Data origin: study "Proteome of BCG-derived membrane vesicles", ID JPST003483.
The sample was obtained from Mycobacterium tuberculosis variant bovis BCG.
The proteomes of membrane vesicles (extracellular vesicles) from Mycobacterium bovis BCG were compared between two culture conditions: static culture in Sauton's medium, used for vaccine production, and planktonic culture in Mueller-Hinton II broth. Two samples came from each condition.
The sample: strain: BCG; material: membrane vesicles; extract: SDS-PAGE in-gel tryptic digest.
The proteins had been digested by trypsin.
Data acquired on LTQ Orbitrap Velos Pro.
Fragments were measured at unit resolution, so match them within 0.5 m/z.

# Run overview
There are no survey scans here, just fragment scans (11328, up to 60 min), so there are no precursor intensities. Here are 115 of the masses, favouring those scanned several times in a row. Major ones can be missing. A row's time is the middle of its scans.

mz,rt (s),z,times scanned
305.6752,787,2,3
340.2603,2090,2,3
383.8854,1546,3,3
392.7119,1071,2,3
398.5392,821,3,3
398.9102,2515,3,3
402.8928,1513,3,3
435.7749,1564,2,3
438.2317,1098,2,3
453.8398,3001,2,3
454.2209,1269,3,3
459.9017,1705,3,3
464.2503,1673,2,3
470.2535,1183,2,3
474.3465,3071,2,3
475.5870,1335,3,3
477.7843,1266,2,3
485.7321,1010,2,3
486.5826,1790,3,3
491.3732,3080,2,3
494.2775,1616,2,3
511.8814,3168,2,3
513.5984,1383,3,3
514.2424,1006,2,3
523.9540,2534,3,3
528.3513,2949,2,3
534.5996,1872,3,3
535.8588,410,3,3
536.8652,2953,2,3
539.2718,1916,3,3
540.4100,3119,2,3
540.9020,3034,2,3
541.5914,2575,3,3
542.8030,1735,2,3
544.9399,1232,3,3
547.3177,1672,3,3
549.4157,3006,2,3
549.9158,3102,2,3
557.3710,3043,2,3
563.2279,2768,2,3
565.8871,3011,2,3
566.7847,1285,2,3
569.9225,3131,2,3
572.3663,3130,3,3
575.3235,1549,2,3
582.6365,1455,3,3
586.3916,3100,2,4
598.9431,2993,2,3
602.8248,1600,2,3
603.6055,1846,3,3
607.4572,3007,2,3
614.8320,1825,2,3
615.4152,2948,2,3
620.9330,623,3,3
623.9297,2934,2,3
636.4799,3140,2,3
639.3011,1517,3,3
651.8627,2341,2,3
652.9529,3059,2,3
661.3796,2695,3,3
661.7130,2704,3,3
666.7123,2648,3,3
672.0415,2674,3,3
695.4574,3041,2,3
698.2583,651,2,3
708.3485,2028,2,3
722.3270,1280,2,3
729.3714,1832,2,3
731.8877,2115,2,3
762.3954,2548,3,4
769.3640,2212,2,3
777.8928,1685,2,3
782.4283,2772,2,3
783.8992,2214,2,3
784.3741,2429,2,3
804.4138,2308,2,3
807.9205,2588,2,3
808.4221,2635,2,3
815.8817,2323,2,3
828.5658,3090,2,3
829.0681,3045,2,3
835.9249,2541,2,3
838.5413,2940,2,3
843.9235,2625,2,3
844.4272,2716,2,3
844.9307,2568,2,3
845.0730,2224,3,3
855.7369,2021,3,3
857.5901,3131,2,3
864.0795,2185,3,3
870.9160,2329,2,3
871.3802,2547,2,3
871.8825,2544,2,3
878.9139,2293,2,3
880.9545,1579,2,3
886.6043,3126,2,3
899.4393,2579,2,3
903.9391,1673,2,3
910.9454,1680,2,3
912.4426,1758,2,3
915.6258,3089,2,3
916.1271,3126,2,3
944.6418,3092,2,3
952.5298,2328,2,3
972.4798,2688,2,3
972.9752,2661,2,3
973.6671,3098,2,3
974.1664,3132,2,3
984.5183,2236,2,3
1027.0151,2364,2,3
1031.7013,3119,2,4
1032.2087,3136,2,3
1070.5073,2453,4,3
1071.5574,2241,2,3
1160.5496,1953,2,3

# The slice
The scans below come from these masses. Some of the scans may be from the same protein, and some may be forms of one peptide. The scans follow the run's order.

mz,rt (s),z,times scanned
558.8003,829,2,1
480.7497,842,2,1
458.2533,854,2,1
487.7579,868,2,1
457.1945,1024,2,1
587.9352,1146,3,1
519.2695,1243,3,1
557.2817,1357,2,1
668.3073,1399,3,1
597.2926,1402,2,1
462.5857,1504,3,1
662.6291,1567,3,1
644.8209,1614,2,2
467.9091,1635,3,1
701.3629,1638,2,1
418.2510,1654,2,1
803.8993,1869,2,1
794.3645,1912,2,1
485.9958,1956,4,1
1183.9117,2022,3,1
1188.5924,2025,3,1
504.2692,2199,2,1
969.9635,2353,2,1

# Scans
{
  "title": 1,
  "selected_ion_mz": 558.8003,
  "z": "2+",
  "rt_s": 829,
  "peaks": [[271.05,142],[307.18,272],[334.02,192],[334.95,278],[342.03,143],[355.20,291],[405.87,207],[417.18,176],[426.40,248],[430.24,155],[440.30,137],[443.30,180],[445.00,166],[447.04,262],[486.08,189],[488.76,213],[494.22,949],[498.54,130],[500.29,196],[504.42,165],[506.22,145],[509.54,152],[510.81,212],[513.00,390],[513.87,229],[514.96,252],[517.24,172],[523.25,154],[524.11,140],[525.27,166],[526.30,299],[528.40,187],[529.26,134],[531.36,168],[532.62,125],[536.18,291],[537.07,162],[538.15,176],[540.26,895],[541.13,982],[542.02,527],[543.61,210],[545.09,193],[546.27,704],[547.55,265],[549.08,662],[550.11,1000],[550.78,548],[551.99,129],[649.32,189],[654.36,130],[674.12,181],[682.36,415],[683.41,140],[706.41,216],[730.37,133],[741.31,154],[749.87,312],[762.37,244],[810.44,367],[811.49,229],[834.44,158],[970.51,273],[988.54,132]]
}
Annotation:
m/z 307.18: y2 +C[Carbamidomethyl]K
m/z 762.37: y6
m/z 355.20: b3 +RVV
m/z 682.36: b6 +AQQ
m/z 810.44: b7 +Q
m/z 970.51: b8 +C[Carbamidomethyl]
m/z 417.18: y3-H2O
m/z 546.27: y4-NH3
m/z 550.11: p-H2O++
m/z 550.78: p-NH3++
m/z 683.41: b6 isotope
m/z 811.49: b7 isotope
Possible sequences:
1. RVVAQQQC[Carbamidomethyl]K 0.40

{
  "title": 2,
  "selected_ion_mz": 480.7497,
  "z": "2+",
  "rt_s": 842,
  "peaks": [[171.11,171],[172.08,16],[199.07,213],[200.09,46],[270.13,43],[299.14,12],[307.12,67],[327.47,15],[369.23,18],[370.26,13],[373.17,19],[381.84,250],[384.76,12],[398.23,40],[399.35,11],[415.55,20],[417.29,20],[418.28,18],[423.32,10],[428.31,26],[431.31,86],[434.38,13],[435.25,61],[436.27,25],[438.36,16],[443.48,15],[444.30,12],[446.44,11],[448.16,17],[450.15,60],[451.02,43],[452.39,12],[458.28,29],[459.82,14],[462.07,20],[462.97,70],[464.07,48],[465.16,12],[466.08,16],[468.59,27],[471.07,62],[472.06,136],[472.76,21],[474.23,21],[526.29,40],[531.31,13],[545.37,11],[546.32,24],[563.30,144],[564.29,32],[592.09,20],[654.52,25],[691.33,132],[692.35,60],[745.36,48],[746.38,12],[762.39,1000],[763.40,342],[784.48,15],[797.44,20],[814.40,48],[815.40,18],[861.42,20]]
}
Annotation:
m/z 307.12: y2 +C[Carbamidomethyl]K
m/z 435.25: y3 +Q
m/z 563.30: y4 +Q
m/z 691.33: y5 +Q
m/z 762.39: y6 +A
m/z 381.84: y6++
m/z 431.31: y7++ +V
m/z 199.07: b2 +VV
m/z 270.13: b3 +A
m/z 398.23: b4 +Q
m/z 526.29: b5 +Q
m/z 814.40: b7 +QC[Carbamidomethyl]
m/z 546.32: y4-NH3
m/z 745.36: y6-NH3
m/z 797.44: b7-NH3
m/z 171.11: a2
m/z 472.06: p-H2O++
m/z 399.35: b4 isotope
m/z 436.27: y3 isotope
m/z 564.29: y4 isotope
m/z 692.35: y5 isotope
m/z 746.38: y6-NH3 isotope
m/z 763.40: y6 isotope
m/z 815.40: b7 isotope
Possible sequences:
1. VVAQQQC[Carbamidomethyl]K 0.99

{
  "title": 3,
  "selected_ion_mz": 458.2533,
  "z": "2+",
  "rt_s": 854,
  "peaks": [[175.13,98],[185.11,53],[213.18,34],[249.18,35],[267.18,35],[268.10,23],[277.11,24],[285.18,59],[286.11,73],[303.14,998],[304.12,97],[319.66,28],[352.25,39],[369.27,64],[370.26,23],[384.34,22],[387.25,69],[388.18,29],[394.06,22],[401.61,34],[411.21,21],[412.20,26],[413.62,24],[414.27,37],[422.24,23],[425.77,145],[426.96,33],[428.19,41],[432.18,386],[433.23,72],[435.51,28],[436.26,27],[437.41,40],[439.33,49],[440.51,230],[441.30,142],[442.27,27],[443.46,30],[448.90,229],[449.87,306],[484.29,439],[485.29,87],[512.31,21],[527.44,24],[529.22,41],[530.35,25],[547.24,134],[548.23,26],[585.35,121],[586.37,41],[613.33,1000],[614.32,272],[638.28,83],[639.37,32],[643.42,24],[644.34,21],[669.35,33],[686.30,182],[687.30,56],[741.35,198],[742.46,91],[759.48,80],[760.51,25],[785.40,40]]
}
Annotation:
m/z 175.13: y1 +R
m/z 303.14: y2 +Q
m/z 432.18: y3 +E
m/z 547.24: y4 +D
m/z 213.18: b2 +LV
m/z 369.27: b3 +R
m/z 484.29: b4 +D
m/z 613.33: b5 +E
m/z 741.35: b6 +Q
m/z 285.18: y2-H2O
m/z 286.11: y2-NH3
m/z 414.27: y3-H2O
m/z 529.22: y4-H2O
m/z 686.30: y5-NH3
m/z 785.40: y6-NH3
m/z 352.25: b3-NH3
m/z 185.11: a2
m/z 585.35: a5
m/z 433.23: y3 isotope
m/z 485.29: b4 isotope
m/z 548.23: y4 isotope
m/z 614.32: b5 isotope
m/z 687.30: y5-NH3 isotope
m/z 742.46: b6 isotope
Possible sequences:
1. LVRDEQR 0.99

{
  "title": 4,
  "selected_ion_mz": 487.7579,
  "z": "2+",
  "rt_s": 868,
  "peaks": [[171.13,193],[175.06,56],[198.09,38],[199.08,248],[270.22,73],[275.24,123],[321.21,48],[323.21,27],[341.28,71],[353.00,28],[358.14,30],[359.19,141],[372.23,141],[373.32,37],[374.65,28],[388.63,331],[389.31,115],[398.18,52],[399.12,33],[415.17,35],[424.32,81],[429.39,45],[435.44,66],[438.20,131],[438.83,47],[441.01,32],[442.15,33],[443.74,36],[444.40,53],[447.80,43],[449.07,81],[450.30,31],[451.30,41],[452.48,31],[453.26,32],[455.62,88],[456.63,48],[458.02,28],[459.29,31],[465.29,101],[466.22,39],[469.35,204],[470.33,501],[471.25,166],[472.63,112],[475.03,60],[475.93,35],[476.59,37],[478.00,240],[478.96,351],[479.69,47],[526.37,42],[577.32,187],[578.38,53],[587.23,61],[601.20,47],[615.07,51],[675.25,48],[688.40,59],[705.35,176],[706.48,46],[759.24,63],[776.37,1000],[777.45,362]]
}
Compared with scan 2, the neutral mass is about 14.02 Da heavier. The peaks in common include scan 2's b2, b3, b4 and b5. Moved by the same mass: scan 2's y2 to 321.21, y3 to 449.07, y4 to 577.32, y5 to 705.35, y6 to 776.37.
Annotation:
m/z 321.21: y2 +C[Propionamide]K
m/z 449.07: y3 +Q
m/z 577.32: y4 +Q
m/z 705.35: y5 +Q
m/z 776.37: y6 +A
m/z 388.63: y6++
m/z 438.20: y7++ +V
m/z 199.08: b2 +VV
m/z 270.22: b3 +A
m/z 398.18: b4 +Q
m/z 526.37: b5 +Q
m/z 171.13: a2
m/z 478.96: p-H2O++
m/z 578.38: y4 isotope
m/z 706.48: y5 isotope
m/z 777.45: y6 isotope
Possible sequences:
1. VVAQQQC[Propionamide]K 0.75

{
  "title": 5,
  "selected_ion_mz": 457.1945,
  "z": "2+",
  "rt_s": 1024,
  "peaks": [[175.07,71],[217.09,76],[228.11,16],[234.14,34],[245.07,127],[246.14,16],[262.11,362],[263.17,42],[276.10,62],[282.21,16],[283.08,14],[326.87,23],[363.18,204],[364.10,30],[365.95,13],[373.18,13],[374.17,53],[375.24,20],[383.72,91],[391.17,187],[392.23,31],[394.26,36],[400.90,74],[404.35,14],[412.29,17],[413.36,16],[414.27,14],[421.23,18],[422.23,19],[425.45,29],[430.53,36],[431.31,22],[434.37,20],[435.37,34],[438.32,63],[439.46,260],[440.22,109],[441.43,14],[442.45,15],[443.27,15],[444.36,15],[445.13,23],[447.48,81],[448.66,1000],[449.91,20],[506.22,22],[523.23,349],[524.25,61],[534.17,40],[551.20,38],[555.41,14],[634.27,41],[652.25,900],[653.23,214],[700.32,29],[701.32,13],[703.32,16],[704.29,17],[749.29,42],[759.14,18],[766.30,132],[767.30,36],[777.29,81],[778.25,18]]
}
Annotation:
m/z 175.07: y1 +R
m/z 276.10: y2 +T
m/z 523.23: y4 +C[Carbamidomethyl]S
m/z 652.25: y5 +E
m/z 766.30: y6 +N
m/z 383.72: y6++
m/z 262.11: b2 +FN
m/z 391.17: b3 +E
m/z 551.20: b4 +C[Carbamidomethyl]
m/z 506.22: y4-NH3
m/z 634.27: y5-H2O
m/z 749.29: y6-NH3
m/z 245.07: b2-NH3
m/z 374.17: b3-NH3
m/z 534.17: b4-NH3
m/z 234.14: a2
m/z 363.18: y3 or a3
m/z 448.66: p-H2O++
m/z 392.23: b3 isotope
m/z 524.25: y4 isotope
m/z 653.23: y5 isotope
m/z 767.30: y6 isotope
Possible sequences:
1. FNEC[Carbamidomethyl]STR 0.99

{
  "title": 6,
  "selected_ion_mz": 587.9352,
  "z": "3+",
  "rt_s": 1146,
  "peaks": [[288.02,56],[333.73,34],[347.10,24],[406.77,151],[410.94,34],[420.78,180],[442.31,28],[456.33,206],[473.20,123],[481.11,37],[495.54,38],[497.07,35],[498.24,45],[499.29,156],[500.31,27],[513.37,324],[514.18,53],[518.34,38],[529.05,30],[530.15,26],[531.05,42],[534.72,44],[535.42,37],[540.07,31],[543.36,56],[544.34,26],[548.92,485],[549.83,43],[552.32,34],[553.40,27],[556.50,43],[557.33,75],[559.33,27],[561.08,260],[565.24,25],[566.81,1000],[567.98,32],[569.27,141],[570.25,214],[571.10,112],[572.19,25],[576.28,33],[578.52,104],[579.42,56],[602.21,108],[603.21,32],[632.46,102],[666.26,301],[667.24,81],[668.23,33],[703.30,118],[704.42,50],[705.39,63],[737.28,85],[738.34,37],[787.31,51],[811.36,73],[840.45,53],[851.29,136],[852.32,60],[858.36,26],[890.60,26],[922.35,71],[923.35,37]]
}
Annotation:
m/z 569.27: y4
m/z 666.26: y5 +P
m/z 737.28: y6 +A
m/z 851.29: y7 +N
m/z 922.35: y8 +A
m/z 499.29: b4
m/z 703.30: b6 +GF
m/z 840.45: b7 +H
m/z 420.78: b7++
m/z 456.33: b8++ +A
m/z 513.37: b9++ +N
m/z 548.92: b10++ +A
m/z 632.46: y11++ or b12-NH3++
m/z 500.31: b4 isotope
m/z 667.24: y5 isotope
m/z 704.42: b6 isotope
m/z 738.34: y6 isotope
m/z 852.32: y7 isotope
m/z 923.35: y8 isotope
Possible sequences:
1. IRNDGFHANAPSC[Carbamidomethyl]M[Oxidation]R 0.99

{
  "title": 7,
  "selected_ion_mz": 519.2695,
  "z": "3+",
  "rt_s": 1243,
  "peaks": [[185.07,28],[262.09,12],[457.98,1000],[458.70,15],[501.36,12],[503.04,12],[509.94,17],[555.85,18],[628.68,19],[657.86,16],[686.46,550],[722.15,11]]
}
Annotation:
m/z 686.46: y12++
m/z 457.98: y12+++
m/z 185.07: b2 +LA
Possible sequences:
1. LAPSRPQVVAC[Carbamidomethyl]DSR 0.90

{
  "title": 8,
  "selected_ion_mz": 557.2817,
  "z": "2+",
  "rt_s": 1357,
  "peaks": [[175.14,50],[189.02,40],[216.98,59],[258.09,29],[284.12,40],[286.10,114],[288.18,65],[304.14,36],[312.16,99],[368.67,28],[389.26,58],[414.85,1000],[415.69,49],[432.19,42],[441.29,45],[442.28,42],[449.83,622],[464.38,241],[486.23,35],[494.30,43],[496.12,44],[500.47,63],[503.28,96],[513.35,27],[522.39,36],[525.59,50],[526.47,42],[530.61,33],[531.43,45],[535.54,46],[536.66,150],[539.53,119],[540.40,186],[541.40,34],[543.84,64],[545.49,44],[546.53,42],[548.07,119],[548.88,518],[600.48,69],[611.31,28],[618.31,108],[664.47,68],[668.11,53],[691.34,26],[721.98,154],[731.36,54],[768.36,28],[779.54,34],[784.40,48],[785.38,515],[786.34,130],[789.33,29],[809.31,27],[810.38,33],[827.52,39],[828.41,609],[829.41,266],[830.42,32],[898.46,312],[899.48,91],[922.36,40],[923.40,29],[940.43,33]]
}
Annotation:
m/z 175.14: y1 +R
m/z 304.14: y2 +E
m/z 432.19: y3 +Q
m/z 503.28: y4 +A
m/z 618.31: y5 +D
m/z 731.36: y6 +L
m/z 828.41: y7 +P
m/z 414.85: y7++
m/z 464.38: y8++ +V
m/z 286.10: b3 +ADV
m/z 611.31: b6 +PLD
m/z 486.23: y4-NH3
m/z 664.47: b7-H2O
m/z 922.36: b9-NH3
m/z 258.09: a3
m/z 548.07: p-H2O++
m/z 829.41: y7 isotope
m/z 923.40: b9-NH3 isotope
Possible sequences:
1. ADVPLDAQER 0.99

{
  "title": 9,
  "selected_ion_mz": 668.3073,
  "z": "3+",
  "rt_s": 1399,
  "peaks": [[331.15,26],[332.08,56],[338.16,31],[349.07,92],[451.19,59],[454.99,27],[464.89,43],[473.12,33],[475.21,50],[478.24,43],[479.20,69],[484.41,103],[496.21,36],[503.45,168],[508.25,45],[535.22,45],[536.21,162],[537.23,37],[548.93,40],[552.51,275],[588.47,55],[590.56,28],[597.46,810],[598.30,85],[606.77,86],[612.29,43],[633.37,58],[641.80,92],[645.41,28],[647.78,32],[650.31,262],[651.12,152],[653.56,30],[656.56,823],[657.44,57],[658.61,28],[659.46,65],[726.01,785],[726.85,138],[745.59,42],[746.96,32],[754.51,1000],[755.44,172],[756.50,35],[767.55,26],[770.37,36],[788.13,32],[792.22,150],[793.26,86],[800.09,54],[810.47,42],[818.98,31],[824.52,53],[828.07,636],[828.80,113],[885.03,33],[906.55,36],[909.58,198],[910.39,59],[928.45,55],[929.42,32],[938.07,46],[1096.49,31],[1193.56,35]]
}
Annotation:
m/z 338.16: y2 +YR
m/z 475.21: y3 +H
m/z 612.29: y4 +H
m/z 770.37: y6 +GT
m/z 928.45: y8 +GT
m/z 1096.49: y10 +PA
m/z 548.93: y10++
m/z 1193.56: y11 +P
m/z 597.46: y11++
m/z 726.01: y13++ +PC[Carbamidomethyl]
m/z 484.41: y13+++
m/z 754.51: y14++ +G
m/z 828.07: y15++ +F
m/z 552.51: y15+++
m/z 909.58: y16++ +Y
m/z 606.77: y16+++
m/z 938.07: y17++ +G
m/z 349.07: b3 +QGY
m/z 496.21: b4 +F
m/z 650.31: b6 +GP
m/z 810.47: b7 +C[Carbamidomethyl]
m/z 331.15: b3-H2O
m/z 332.08: b3-NH3
m/z 479.20: b4-NH3
m/z 535.22: b5-H2O
m/z 536.21: b5-NH3
m/z 792.22: b7-H2O
m/z 537.23: b5-NH3 isotope
m/z 793.26: b7-H2O isotope
m/z 929.42: y8 isotope
Possible sequences:
1. QGYFGPC[Carbamidomethyl]PPAGTGTHHYR 0.99

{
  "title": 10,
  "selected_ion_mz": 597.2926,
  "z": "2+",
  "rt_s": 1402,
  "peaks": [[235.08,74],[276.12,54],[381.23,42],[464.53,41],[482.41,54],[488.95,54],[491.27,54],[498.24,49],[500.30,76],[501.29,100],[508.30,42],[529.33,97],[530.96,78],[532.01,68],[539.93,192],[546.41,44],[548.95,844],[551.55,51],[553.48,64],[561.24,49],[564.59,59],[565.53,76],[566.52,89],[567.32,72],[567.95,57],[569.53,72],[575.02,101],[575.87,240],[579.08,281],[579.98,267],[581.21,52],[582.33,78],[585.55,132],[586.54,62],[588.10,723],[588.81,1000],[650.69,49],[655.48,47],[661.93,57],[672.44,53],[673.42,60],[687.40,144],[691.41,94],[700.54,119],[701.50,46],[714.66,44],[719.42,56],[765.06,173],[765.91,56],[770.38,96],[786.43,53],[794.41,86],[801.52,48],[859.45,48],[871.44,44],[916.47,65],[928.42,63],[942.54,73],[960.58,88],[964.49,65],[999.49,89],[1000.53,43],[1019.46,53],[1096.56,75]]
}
Against scan 9, the neutral mass is about 809.33 Da lighter. The peaks in common include scan 9's y6, y8, y10 and y10++.
Annotation:
m/z 770.38: y6
m/z 871.44: y7 +T
m/z 928.42: y8 +G
m/z 999.49: y9 +A
m/z 1096.56: y10 +P
m/z 548.95: y10++
m/z 582.33: b7
m/z 719.42: b8 +H
m/z 1019.46: b10 +HY
m/z 539.93: y10-H2O++
m/z 691.41: a8
m/z 588.10: p-H2O++
m/z 1000.53: y9 isotope
Possible sequences:
1. PPAGTGTHHYR 0.99

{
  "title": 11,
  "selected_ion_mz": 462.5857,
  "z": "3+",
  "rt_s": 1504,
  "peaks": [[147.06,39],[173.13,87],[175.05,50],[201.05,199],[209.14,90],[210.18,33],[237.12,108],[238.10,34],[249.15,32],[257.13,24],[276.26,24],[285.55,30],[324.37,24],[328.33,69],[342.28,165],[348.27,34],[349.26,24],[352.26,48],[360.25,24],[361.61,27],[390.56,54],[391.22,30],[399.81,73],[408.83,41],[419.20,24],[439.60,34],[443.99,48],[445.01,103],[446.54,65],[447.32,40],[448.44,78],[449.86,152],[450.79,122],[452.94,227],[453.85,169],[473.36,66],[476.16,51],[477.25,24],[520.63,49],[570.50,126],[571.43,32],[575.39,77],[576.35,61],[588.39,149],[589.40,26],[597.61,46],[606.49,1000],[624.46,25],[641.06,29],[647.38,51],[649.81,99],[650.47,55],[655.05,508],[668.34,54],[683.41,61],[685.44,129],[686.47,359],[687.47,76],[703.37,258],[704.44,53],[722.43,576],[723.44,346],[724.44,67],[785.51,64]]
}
Annotation:
m/z 360.25: y3 +NVK
m/z 473.36: y4 +I
m/z 237.12: y4++
m/z 588.39: y5 +D
m/z 703.37: y6 +D
m/z 352.26: y6++
m/z 408.83: y7++ +L
m/z 606.49: y11++
m/z 649.81: y12++ +S
m/z 175.05: b2 +SS
m/z 683.41: b7
m/z 685.44: y6-H2O
m/z 342.28: b7++ or y3-H2O
m/z 589.40: y5 isotope
m/z 704.44: y6 isotope
Possible sequences:
1. SSARPALDDINVK 0.99

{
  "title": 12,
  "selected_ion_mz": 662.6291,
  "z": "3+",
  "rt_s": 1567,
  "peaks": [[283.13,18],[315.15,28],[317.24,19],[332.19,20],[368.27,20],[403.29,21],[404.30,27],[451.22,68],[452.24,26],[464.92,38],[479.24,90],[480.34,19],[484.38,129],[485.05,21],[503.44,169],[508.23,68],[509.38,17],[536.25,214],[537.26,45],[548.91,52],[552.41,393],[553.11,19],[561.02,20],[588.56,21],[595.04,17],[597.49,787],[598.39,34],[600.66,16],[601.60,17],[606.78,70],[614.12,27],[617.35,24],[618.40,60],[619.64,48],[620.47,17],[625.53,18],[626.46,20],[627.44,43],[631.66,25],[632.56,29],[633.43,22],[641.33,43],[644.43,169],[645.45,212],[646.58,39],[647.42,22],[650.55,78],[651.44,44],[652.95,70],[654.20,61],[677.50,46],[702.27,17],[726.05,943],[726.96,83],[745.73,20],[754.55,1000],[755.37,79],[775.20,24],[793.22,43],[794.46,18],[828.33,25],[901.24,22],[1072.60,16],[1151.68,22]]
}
Relative to scan 9, this peptide measures about 17.03 Da lighter. Recurring here: that scan's y10++, y11++, y13++, y13+++, y14++ and y15+++. Moved by the same mass: that scan's b4 to 479.24, b7 to 793.22.
Annotation:
m/z 548.91: y10++
m/z 597.49: y11++ +P
m/z 677.50: y12++ +C[Carbamidomethyl]
m/z 726.05: y13++ +P
m/z 484.38: y13+++
m/z 754.55: y14++ +G
m/z 503.44: y14+++
m/z 552.41: y15+++ +F
m/z 479.24: b4
m/z 536.25: b5 +G
m/z 793.22: b7 +PC[Carbamidomethyl]
m/z 315.15: b3-NH3
m/z 480.34: b4 isotope
m/z 537.26: b5 isotope
Possible sequences:
1. [Gln->pyro-Glu]-QGYFGPC[Carbamidomethyl]PPAGTGTHHYR 0.90

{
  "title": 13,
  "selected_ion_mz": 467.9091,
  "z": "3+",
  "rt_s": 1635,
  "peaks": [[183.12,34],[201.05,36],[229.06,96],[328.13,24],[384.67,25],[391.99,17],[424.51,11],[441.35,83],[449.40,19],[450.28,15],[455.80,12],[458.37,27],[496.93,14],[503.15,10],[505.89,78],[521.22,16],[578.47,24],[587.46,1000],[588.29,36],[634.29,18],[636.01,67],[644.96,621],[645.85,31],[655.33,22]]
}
Annotation:
m/z 655.33: y5
m/z 328.13: y5++
m/z 384.67: y6++ +I
m/z 441.35: y7++ +L
m/z 505.89: y8++ +E
m/z 587.46: y9++ +Y
m/z 644.96: y10++ +D
m/z 229.06: b2 +ID
m/z 521.22: b4 +YE
m/z 634.29: b5 +L
m/z 578.47: y9-H2O++
m/z 201.05: a2
Possible sequences:
1. IDYELITQNHR 0.99

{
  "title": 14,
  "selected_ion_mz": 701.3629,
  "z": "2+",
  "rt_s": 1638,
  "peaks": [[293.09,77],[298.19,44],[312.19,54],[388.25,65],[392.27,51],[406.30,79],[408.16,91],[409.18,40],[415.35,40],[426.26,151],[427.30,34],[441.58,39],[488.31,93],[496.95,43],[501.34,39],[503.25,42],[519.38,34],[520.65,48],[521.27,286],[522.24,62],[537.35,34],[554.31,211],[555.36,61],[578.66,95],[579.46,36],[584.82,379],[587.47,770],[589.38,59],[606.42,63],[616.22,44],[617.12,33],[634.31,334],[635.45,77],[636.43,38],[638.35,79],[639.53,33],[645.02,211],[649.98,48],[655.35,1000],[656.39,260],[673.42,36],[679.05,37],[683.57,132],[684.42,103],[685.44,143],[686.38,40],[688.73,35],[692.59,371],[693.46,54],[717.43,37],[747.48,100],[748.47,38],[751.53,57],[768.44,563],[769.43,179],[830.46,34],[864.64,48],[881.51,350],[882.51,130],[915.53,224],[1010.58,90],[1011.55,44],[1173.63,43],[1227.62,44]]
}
Same neutral mass as scan 13, at another charge and at about the same time. Shared peaks include that scan's b4, b5, y5, y9++ and y10++.
Annotation:
m/z 312.19: y2 +HR
m/z 426.26: y3 +N
m/z 554.31: y4 +Q
m/z 655.35: y5 +T
m/z 768.44: y6 +I
m/z 881.51: y7 +L
m/z 1010.58: y8 +E
m/z 1173.63: y9 +Y
m/z 587.47: y9++
m/z 645.02: y10++ +D
m/z 392.27: b3 +IDY
m/z 521.27: b4 +E
m/z 634.31: b5 +L
m/z 747.48: b6 +I
m/z 1227.62: b10
m/z 408.16: y3-H2O
m/z 537.35: y4-NH3
m/z 638.35: y5-NH3
m/z 503.25: b4-H2O
m/z 830.46: b7-H2O
m/z 692.59: p-H2O++
m/z 427.30: y3 isotope
m/z 522.24: b4 isotope
m/z 555.36: y4 isotope
m/z 635.45: b5 isotope
m/z 639.53: y5-NH3 isotope
m/z 656.39: y5 isotope
m/z 748.47: b6 isotope
m/z 769.43: y6 isotope
m/z 882.51: y7 isotope
m/z 1011.55: y8 isotope
Possible sequences:
1. IDYELITQNHR 0.99

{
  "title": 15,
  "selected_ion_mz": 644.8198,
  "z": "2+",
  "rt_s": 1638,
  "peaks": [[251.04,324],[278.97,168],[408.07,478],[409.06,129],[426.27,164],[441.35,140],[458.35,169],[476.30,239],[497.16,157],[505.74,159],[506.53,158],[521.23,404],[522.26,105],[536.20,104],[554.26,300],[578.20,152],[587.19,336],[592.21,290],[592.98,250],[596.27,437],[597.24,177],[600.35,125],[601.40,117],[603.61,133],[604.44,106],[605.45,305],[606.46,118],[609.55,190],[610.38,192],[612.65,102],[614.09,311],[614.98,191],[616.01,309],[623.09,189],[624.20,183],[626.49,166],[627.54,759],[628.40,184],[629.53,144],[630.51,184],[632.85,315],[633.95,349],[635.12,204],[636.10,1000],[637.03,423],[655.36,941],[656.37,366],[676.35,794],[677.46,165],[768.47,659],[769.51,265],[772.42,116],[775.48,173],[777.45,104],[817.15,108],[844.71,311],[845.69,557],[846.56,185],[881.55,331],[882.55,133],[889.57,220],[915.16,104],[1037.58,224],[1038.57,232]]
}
Compared with scan 13, this peptide measures about 113.08 Da lighter. The peaks in common include that scan's y5, y7++ and y8++. Moved by the same mass: that scan's b4 to 408.07 (b3 here), b5 to 521.23 (b4 here).
Annotation:
m/z 426.27: y3 +NHR
m/z 554.26: y4 +Q
m/z 655.36: y5 +T
m/z 768.47: y6 +I
m/z 881.55: y7 +L
m/z 441.35: y7++
m/z 505.74: y8++ +E
m/z 278.97: b2 +DY
m/z 408.07: b3 +E
m/z 521.23: b4 +L
m/z 536.20: y4-H2O
m/z 251.04: a2
m/z 636.10: p-H2O++
m/z 409.06: b3 isotope
m/z 522.26: b4 isotope
m/z 656.37: y5 isotope
m/z 769.51: y6 isotope
m/z 882.55: y7 isotope
Possible sequences:
1. DYELITQNHR 0.99

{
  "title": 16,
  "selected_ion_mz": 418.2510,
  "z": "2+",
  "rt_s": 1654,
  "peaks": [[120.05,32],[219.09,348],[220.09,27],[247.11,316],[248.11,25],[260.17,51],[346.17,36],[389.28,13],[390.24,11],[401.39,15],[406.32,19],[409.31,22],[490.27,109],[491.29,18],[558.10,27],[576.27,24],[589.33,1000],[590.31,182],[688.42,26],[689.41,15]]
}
Annotation:
m/z 260.17: y2 +IK
m/z 389.28: y3 +E
m/z 490.27: y4 +T
m/z 589.33: y5 +V
m/z 688.42: y6 +V
m/z 247.11: b2 +FV
m/z 346.17: b3 +V
m/z 576.27: b5 +TE
m/z 689.41: b6 +I
m/z 219.09: a2
m/z 409.31: p-H2O++
m/z 491.29: y4 isotope
m/z 590.31: y5 isotope
Possible sequences:
1. FVVTEIK 0.99

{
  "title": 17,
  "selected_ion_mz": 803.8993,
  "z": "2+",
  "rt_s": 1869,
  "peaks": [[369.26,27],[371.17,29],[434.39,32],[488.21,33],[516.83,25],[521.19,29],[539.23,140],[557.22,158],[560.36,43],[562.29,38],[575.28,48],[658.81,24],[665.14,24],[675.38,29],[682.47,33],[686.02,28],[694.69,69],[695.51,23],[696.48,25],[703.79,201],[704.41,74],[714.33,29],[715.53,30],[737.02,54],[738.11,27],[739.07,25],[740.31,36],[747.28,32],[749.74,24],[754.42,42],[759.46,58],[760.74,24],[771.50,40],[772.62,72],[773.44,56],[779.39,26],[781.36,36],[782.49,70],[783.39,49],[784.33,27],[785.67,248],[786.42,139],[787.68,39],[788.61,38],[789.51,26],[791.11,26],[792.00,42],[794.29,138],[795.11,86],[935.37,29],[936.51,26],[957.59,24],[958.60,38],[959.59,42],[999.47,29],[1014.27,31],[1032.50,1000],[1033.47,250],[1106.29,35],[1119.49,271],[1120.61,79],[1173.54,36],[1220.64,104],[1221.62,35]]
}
Annotation:
m/z 434.39: y4
m/z 562.29: y6 +GA
m/z 935.37: y9 +EPF
m/z 1032.50: y10 +P
m/z 1119.49: y11 +S
m/z 1220.64: y12 +T
m/z 703.79: y13++ +W
m/z 575.28: b5
m/z 1173.54: b11
m/z 369.26: b3-H2O
m/z 557.22: b5-H2O
m/z 1033.47: y10 isotope
m/z 1120.61: y11 isotope
m/z 1221.62: y12 isotope
Possible sequences:
1. VTWTSPEPFGAGTTR 0.99

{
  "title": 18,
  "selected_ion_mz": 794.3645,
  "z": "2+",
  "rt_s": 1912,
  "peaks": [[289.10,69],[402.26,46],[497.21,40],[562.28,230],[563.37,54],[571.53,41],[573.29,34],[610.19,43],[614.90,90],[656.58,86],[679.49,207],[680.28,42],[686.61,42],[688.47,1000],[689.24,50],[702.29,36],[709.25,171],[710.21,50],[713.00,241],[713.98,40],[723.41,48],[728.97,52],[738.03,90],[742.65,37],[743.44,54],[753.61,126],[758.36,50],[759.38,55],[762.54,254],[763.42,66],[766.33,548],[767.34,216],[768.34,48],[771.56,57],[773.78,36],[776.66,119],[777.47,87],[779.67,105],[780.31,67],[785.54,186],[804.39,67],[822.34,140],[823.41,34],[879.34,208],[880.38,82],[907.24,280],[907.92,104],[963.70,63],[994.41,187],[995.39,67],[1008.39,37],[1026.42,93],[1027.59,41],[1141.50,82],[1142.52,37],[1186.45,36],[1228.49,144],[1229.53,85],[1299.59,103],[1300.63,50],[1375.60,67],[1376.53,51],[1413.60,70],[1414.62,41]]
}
Annotation:
m/z 289.10: y2 +NR
m/z 402.26: y3 +L
m/z 562.28: y4 +C[Carbamidomethyl]
m/z 766.33: y6 +GM[Oxidation]
m/z 994.41: y8 +DL
m/z 1141.50: y9 +M[Oxidation]
m/z 1228.49: y10 +S
m/z 614.90: y10++
m/z 1375.60: y11 +F
m/z 688.47: y11++
m/z 738.03: y12++ +V
m/z 822.34: b7
m/z 1026.42: b9 +GM[Oxidation]
m/z 1186.45: b10 +C[Carbamidomethyl]
m/z 1299.59: b11 +L
m/z 1413.60: b12 +N
m/z 679.49: y11-H2O++
m/z 804.39: b7-H2O
m/z 1008.39: b9-H2O
m/z 709.25: y5 or b6
m/z 879.34: y7 or b8
m/z 785.54: p-H2O++
m/z 563.37: y4 isotope
m/z 767.34: y6 isotope
m/z 823.41: b7 isotope
m/z 995.39: y8 isotope
m/z 1027.59: b9 isotope
m/z 1142.52: y9 isotope
m/z 1229.53: y10 isotope
m/z 1300.63: b11 isotope
m/z 1376.53: y11 isotope
m/z 1414.62: b12 isotope
Possible sequences:
1. LVFSM[Oxidation]DLGM[Oxidation]C[Carbamidomethyl]LNR 0.90

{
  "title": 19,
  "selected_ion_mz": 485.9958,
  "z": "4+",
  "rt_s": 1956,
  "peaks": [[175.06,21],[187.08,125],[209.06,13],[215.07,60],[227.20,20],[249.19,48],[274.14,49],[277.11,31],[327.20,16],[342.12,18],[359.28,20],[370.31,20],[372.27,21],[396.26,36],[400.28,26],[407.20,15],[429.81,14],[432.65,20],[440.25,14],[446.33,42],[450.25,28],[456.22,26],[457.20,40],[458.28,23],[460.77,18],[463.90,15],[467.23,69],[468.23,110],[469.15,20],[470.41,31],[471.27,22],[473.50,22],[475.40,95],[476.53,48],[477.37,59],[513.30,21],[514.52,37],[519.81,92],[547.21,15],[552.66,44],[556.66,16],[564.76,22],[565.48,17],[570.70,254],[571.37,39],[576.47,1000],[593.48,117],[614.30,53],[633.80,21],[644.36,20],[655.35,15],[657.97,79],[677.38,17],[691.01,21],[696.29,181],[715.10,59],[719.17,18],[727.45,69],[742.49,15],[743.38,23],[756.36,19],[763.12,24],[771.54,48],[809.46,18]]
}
Annotation:
m/z 175.06: y1 +R
m/z 274.14: y2 +V
m/z 519.81: y8++
m/z 593.48: y9++ +F
m/z 657.97: y10++ +E
m/z 771.54: y12++ +LN
m/z 576.47: y14+++ +AN
m/z 215.07: b2 +TL
m/z 400.28: b4 +AN
m/z 513.30: b5 +L
m/z 475.40: b12+++
m/z 187.08: a2
m/z 570.70: y14-H2O+++ or y14-NH3+++
Possible sequences:
1. TLANLNEFFVHHEDVR 0.99

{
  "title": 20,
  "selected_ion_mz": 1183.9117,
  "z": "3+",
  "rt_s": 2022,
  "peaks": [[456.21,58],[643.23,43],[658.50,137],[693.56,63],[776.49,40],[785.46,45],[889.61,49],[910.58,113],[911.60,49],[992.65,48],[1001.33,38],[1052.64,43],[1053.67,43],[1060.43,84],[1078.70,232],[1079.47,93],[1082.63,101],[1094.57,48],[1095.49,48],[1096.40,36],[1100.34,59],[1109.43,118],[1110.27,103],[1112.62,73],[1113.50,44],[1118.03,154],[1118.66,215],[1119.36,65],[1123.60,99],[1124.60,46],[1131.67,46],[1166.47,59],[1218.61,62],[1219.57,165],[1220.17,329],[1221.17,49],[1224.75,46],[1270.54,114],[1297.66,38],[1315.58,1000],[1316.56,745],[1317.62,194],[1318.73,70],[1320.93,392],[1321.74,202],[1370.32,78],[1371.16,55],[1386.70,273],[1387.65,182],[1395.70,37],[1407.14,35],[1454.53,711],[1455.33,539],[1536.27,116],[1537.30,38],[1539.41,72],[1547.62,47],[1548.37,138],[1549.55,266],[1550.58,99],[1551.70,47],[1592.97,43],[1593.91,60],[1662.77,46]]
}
Annotation:
m/z 456.21: y4
m/z 785.46: y7 +ESL
m/z 1060.43: y9 +C[Carbamidomethyl]D
m/z 1131.67: y10 +A
m/z 1218.61: y11 +S
m/z 1315.58: y12 +P
m/z 658.50: y12++
m/z 1386.70: y13 +A
m/z 1549.55: y14 +Y
m/z 1662.77: y15 +L
m/z 1078.70: y20++
m/z 1219.57: y23++ +PGK
m/z 1270.54: y24++ +T
m/z 1320.93: y25++ +T
m/z 1370.32: y26++ +V
m/z 1454.53: y28++ +PA
m/z 1536.27: y29++ +Y
m/z 643.23: b5
m/z 910.58: b8 +PAV
m/z 1112.62: b10 +TT
m/z 1001.33: b19++
m/z 1082.63: b20++ +Y
m/z 1118.03: b21++ +A
m/z 1297.66: y12-H2O
m/z 1094.57: b10-H2O
m/z 911.60: b8 isotope
m/z 1316.56: y12 isotope
m/z 1387.65: y13 isotope
m/z 1550.58: y14 isotope
Possible sequences:
1. VGYC[Carbamidomethyl]YPAVTTPGKPPSVLLYAPSAC[Carbamidomethyl]DESLPSPR 0.99

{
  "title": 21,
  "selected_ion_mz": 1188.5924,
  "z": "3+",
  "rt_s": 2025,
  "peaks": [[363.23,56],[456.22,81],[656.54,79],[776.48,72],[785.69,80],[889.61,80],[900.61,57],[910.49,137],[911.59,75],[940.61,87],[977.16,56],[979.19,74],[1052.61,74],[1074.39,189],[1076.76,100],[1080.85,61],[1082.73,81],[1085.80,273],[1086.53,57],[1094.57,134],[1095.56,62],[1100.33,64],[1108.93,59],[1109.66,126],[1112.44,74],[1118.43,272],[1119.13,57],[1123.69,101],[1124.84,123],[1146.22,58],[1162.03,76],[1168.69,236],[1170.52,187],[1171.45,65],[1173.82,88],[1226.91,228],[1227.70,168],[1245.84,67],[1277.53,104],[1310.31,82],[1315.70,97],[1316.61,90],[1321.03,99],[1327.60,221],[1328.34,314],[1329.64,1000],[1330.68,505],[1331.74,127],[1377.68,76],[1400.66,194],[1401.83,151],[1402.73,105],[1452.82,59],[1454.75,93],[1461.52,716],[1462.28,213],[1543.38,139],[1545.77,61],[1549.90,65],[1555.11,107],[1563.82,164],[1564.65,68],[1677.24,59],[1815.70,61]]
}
Annotation:
m/z 456.22: y4
m/z 656.54: y6 +SL
m/z 900.61: y8 +DE
m/z 1074.39: y9 +C[Propionamide]
m/z 1329.64: y12 +PSA
m/z 1400.66: y13 +A
m/z 1563.82: y14 +Y
m/z 1085.80: y20++
m/z 1226.91: y23++ +PGK
m/z 1277.53: y24++ +T
m/z 1327.60: y25++ +T
m/z 1461.52: y28++ +PAV
m/z 910.49: b8
m/z 1112.44: b10 +TT
m/z 1082.73: b20++
m/z 1118.43: b21++ +A
m/z 1245.84: b24++ +PSA
m/z 1454.75: b27++ +C[Propionamide]DE
m/z 1555.11: b29++ +SL
m/z 1094.57: b10-H2O
m/z 1377.68: b13-NH3
m/z 911.59: b8 isotope
m/z 1095.56: b10-H2O isotope
m/z 1330.68: y12 isotope
m/z 1401.83: y13 isotope
m/z 1564.65: y14 isotope
Possible sequences:
1. VGYC[Carbamidomethyl]YPAVTTPGKPPSVLLYAPSAC[Propionamide]DESLPSPR 0.40

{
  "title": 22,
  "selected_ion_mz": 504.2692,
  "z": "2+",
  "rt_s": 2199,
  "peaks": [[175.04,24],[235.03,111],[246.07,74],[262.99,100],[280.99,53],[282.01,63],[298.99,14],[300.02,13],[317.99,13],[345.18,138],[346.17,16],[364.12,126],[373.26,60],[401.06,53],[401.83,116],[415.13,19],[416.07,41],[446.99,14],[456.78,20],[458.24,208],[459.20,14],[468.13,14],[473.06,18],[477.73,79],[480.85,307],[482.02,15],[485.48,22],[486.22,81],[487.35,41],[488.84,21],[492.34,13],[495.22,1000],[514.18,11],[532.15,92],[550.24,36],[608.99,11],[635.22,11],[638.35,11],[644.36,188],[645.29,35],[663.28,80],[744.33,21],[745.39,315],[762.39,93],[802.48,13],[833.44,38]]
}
Annotation:
m/z 175.04: y1 +R
m/z 345.18: y3 +VA
m/z 458.24: y4 +L
m/z 644.36: y5 +W
m/z 745.39: y6 +T
m/z 373.26: y6++
m/z 262.99: b2 +DF
m/z 364.12: b3 +T
m/z 550.24: b4 +W
m/z 663.28: b5 +L
m/z 762.39: b6 +V
m/z 833.44: b7 +A
m/z 532.15: b4-H2O
m/z 744.33: b6-H2O
m/z 235.03: a2
m/z 495.22: p-H2O++
m/z 459.20: y4 isotope
Possible sequences:
1. DFTWLVAR 0.99

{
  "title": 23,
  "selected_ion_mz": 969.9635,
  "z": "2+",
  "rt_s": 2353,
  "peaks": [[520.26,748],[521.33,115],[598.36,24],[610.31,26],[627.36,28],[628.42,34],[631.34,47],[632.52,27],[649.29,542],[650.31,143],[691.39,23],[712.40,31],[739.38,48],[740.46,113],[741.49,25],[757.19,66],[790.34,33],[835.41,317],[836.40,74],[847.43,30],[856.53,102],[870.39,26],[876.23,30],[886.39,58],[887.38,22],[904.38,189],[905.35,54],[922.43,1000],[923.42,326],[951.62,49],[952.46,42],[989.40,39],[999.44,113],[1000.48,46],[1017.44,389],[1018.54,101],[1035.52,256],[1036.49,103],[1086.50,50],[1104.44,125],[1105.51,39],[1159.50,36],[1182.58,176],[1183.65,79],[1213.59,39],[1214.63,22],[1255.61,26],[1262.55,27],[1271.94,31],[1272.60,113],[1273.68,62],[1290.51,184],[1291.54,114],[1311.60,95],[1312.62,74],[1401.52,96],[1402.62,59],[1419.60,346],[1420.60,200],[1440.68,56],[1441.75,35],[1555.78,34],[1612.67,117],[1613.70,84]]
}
Annotation:
m/z 520.26: y4
m/z 649.29: y5 +E
m/z 835.41: y6 +W
m/z 922.43: y7 +S
m/z 1035.52: y8 +I
m/z 1182.58: y9 +F
m/z 1311.60: y10 +E
m/z 1440.68: y11 +E
m/z 1555.78: y12 +D
m/z 1612.67: y13 +G
m/z 856.53: y14++ +V
m/z 757.19: b8
m/z 904.38: b9 +F
m/z 1017.44: b10 +I
m/z 1104.44: b11 +S
m/z 1290.51: b12 +W
m/z 1419.60: b13 +E
m/z 631.34: y5-H2O
m/z 610.31: b7-H2O
m/z 739.38: b8-H2O
m/z 886.39: b9-H2O
m/z 999.44: b10-H2O
m/z 1086.50: b11-H2O
m/z 1272.60: b12-H2O
m/z 1401.52: b13-H2O
m/z 1262.55: a12
m/z 521.33: y4 isotope
m/z 650.31: y5 isotope
m/z 836.40: y6 isotope
m/z 923.42: y7 isotope
m/z 1000.48: b10-H2O isotope
m/z 1018.54: b10 isotope
m/z 1036.49: y8 isotope
m/z 1105.51: b11 isotope
m/z 1183.65: y9 isotope
m/z 1273.68: b12-H2O isotope
m/z 1291.54: b12 isotope
m/z 1312.62: y10 isotope
m/z 1420.60: b13 isotope
m/z 1441.75: y11 isotope
m/z 1613.70: y13 isotope
Possible sequences:
1. GGIVGDEEFISWEPFTR 0.99

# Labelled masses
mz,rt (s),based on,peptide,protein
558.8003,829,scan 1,RVVAQQQC[Carbamidomethyl]K (only a guess),"Transmembrane protein (A0A655JT99), if the peptide is right"
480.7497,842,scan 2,VVAQQQC[Carbamidomethyl]K,Transmembrane protein (A0A655JT99)
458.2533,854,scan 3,LVRDEQR,ftsE
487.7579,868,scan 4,VVAQQQC[Propionamide]K (uncertain),"Transmembrane protein (A0A655JT99), if the peptide is right"
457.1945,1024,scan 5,FNEC[Carbamidomethyl]STR,Rv2574
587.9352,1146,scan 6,IRNDGFHANAPSC[Carbamidomethyl]M[Oxidation]R,Rv1424c
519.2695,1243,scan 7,LAPSRPQVVAC[Carbamidomethyl]DSR,Rv1424c
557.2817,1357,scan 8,ADVPLDAQER,TIGR03085 family protein (A0A2I7W7Z8)
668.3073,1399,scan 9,QGYFGPC[Carbamidomethyl]PPAGTGTHHYR,lppC
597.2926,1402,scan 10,PPAGTGTHHYR,lppC (or a close relative)
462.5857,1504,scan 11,SSARPALDDINVK,ftsE
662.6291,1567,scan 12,[Gln->pyro-Glu]-QGYFGPC[Carbamidomethyl]PPAGTGTHHYR,lppC
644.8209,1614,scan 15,DYELITQNHR,Rv1424c
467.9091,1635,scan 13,IDYELITQNHR,Rv1424c
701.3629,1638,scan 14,IDYELITQNHR,Rv1424c
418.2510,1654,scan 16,FVVTEIK,Rv1424c
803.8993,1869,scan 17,VTWTSPEPFGAGTTR,Rv2574
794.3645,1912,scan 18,LVFSM[Oxidation]DLGM[Oxidation]C[Carbamidomethyl]LNR,Rv1424c
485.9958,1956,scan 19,TLANLNEFFVHHEDVR,TIGR03085 family protein (A0A2I7W7Z8)
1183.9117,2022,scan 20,VGYC[Carbamidomethyl]YPAVTTPGKPPSVLLYAPSAC[Carbamidomethyl]DESLPSPR,Rv1424c
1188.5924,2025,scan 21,VGYC[Carbamidomethyl]YPAVTTPGKPPSVLLYAPSAC[Propionamide]DESLPSPR (only a guess),"Rv1424c, if the peptide is right"
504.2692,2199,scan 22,DFTWLVAR,TIGR03085 family protein (A0A2I7W7Z8)
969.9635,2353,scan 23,GGIVGDEEFISWEPFTR,Rv2574

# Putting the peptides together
- Scans 3 and 11: 2 peptides of Cell division ATP-binding protein FtsE (ftsE, O05779). These scans cover residues 14-26 and 217-223 of its 230 residues.
- Scans 5, 17 and 23: 3 peptides of Uncharacterized protein Rv2574 (Rv2574, P9WL87). These scans cover residues 52-66, 72-88 and 93-99 of its 167 residues.
- Scans 6, 7, 13, 14, 15, 16, 18 and 20: 7 peptides of Uncharacterized protein Rv1424c (Rv1424c, P9WLX7). These scans cover residues 85-97, 104-117, 121-146, 157-189 and 208-214 of its 253 residues. Scan 21 may belong here too.
- Scans 8, 19 and 22: 3 peptides of TIGR03085 family protein (CAB90_02152, A0A2I7W7Z8). These scans cover residues 2-11, 76-83 and 100-115 of its 214 residues.
- Scans 9, 10 and 12: 2 peptides of Putative lipoprotein LppC (lppC, P9WFN3). These scans cover residues 143-160 of its 201 residues. 1 of the peptides could also come from a close relative.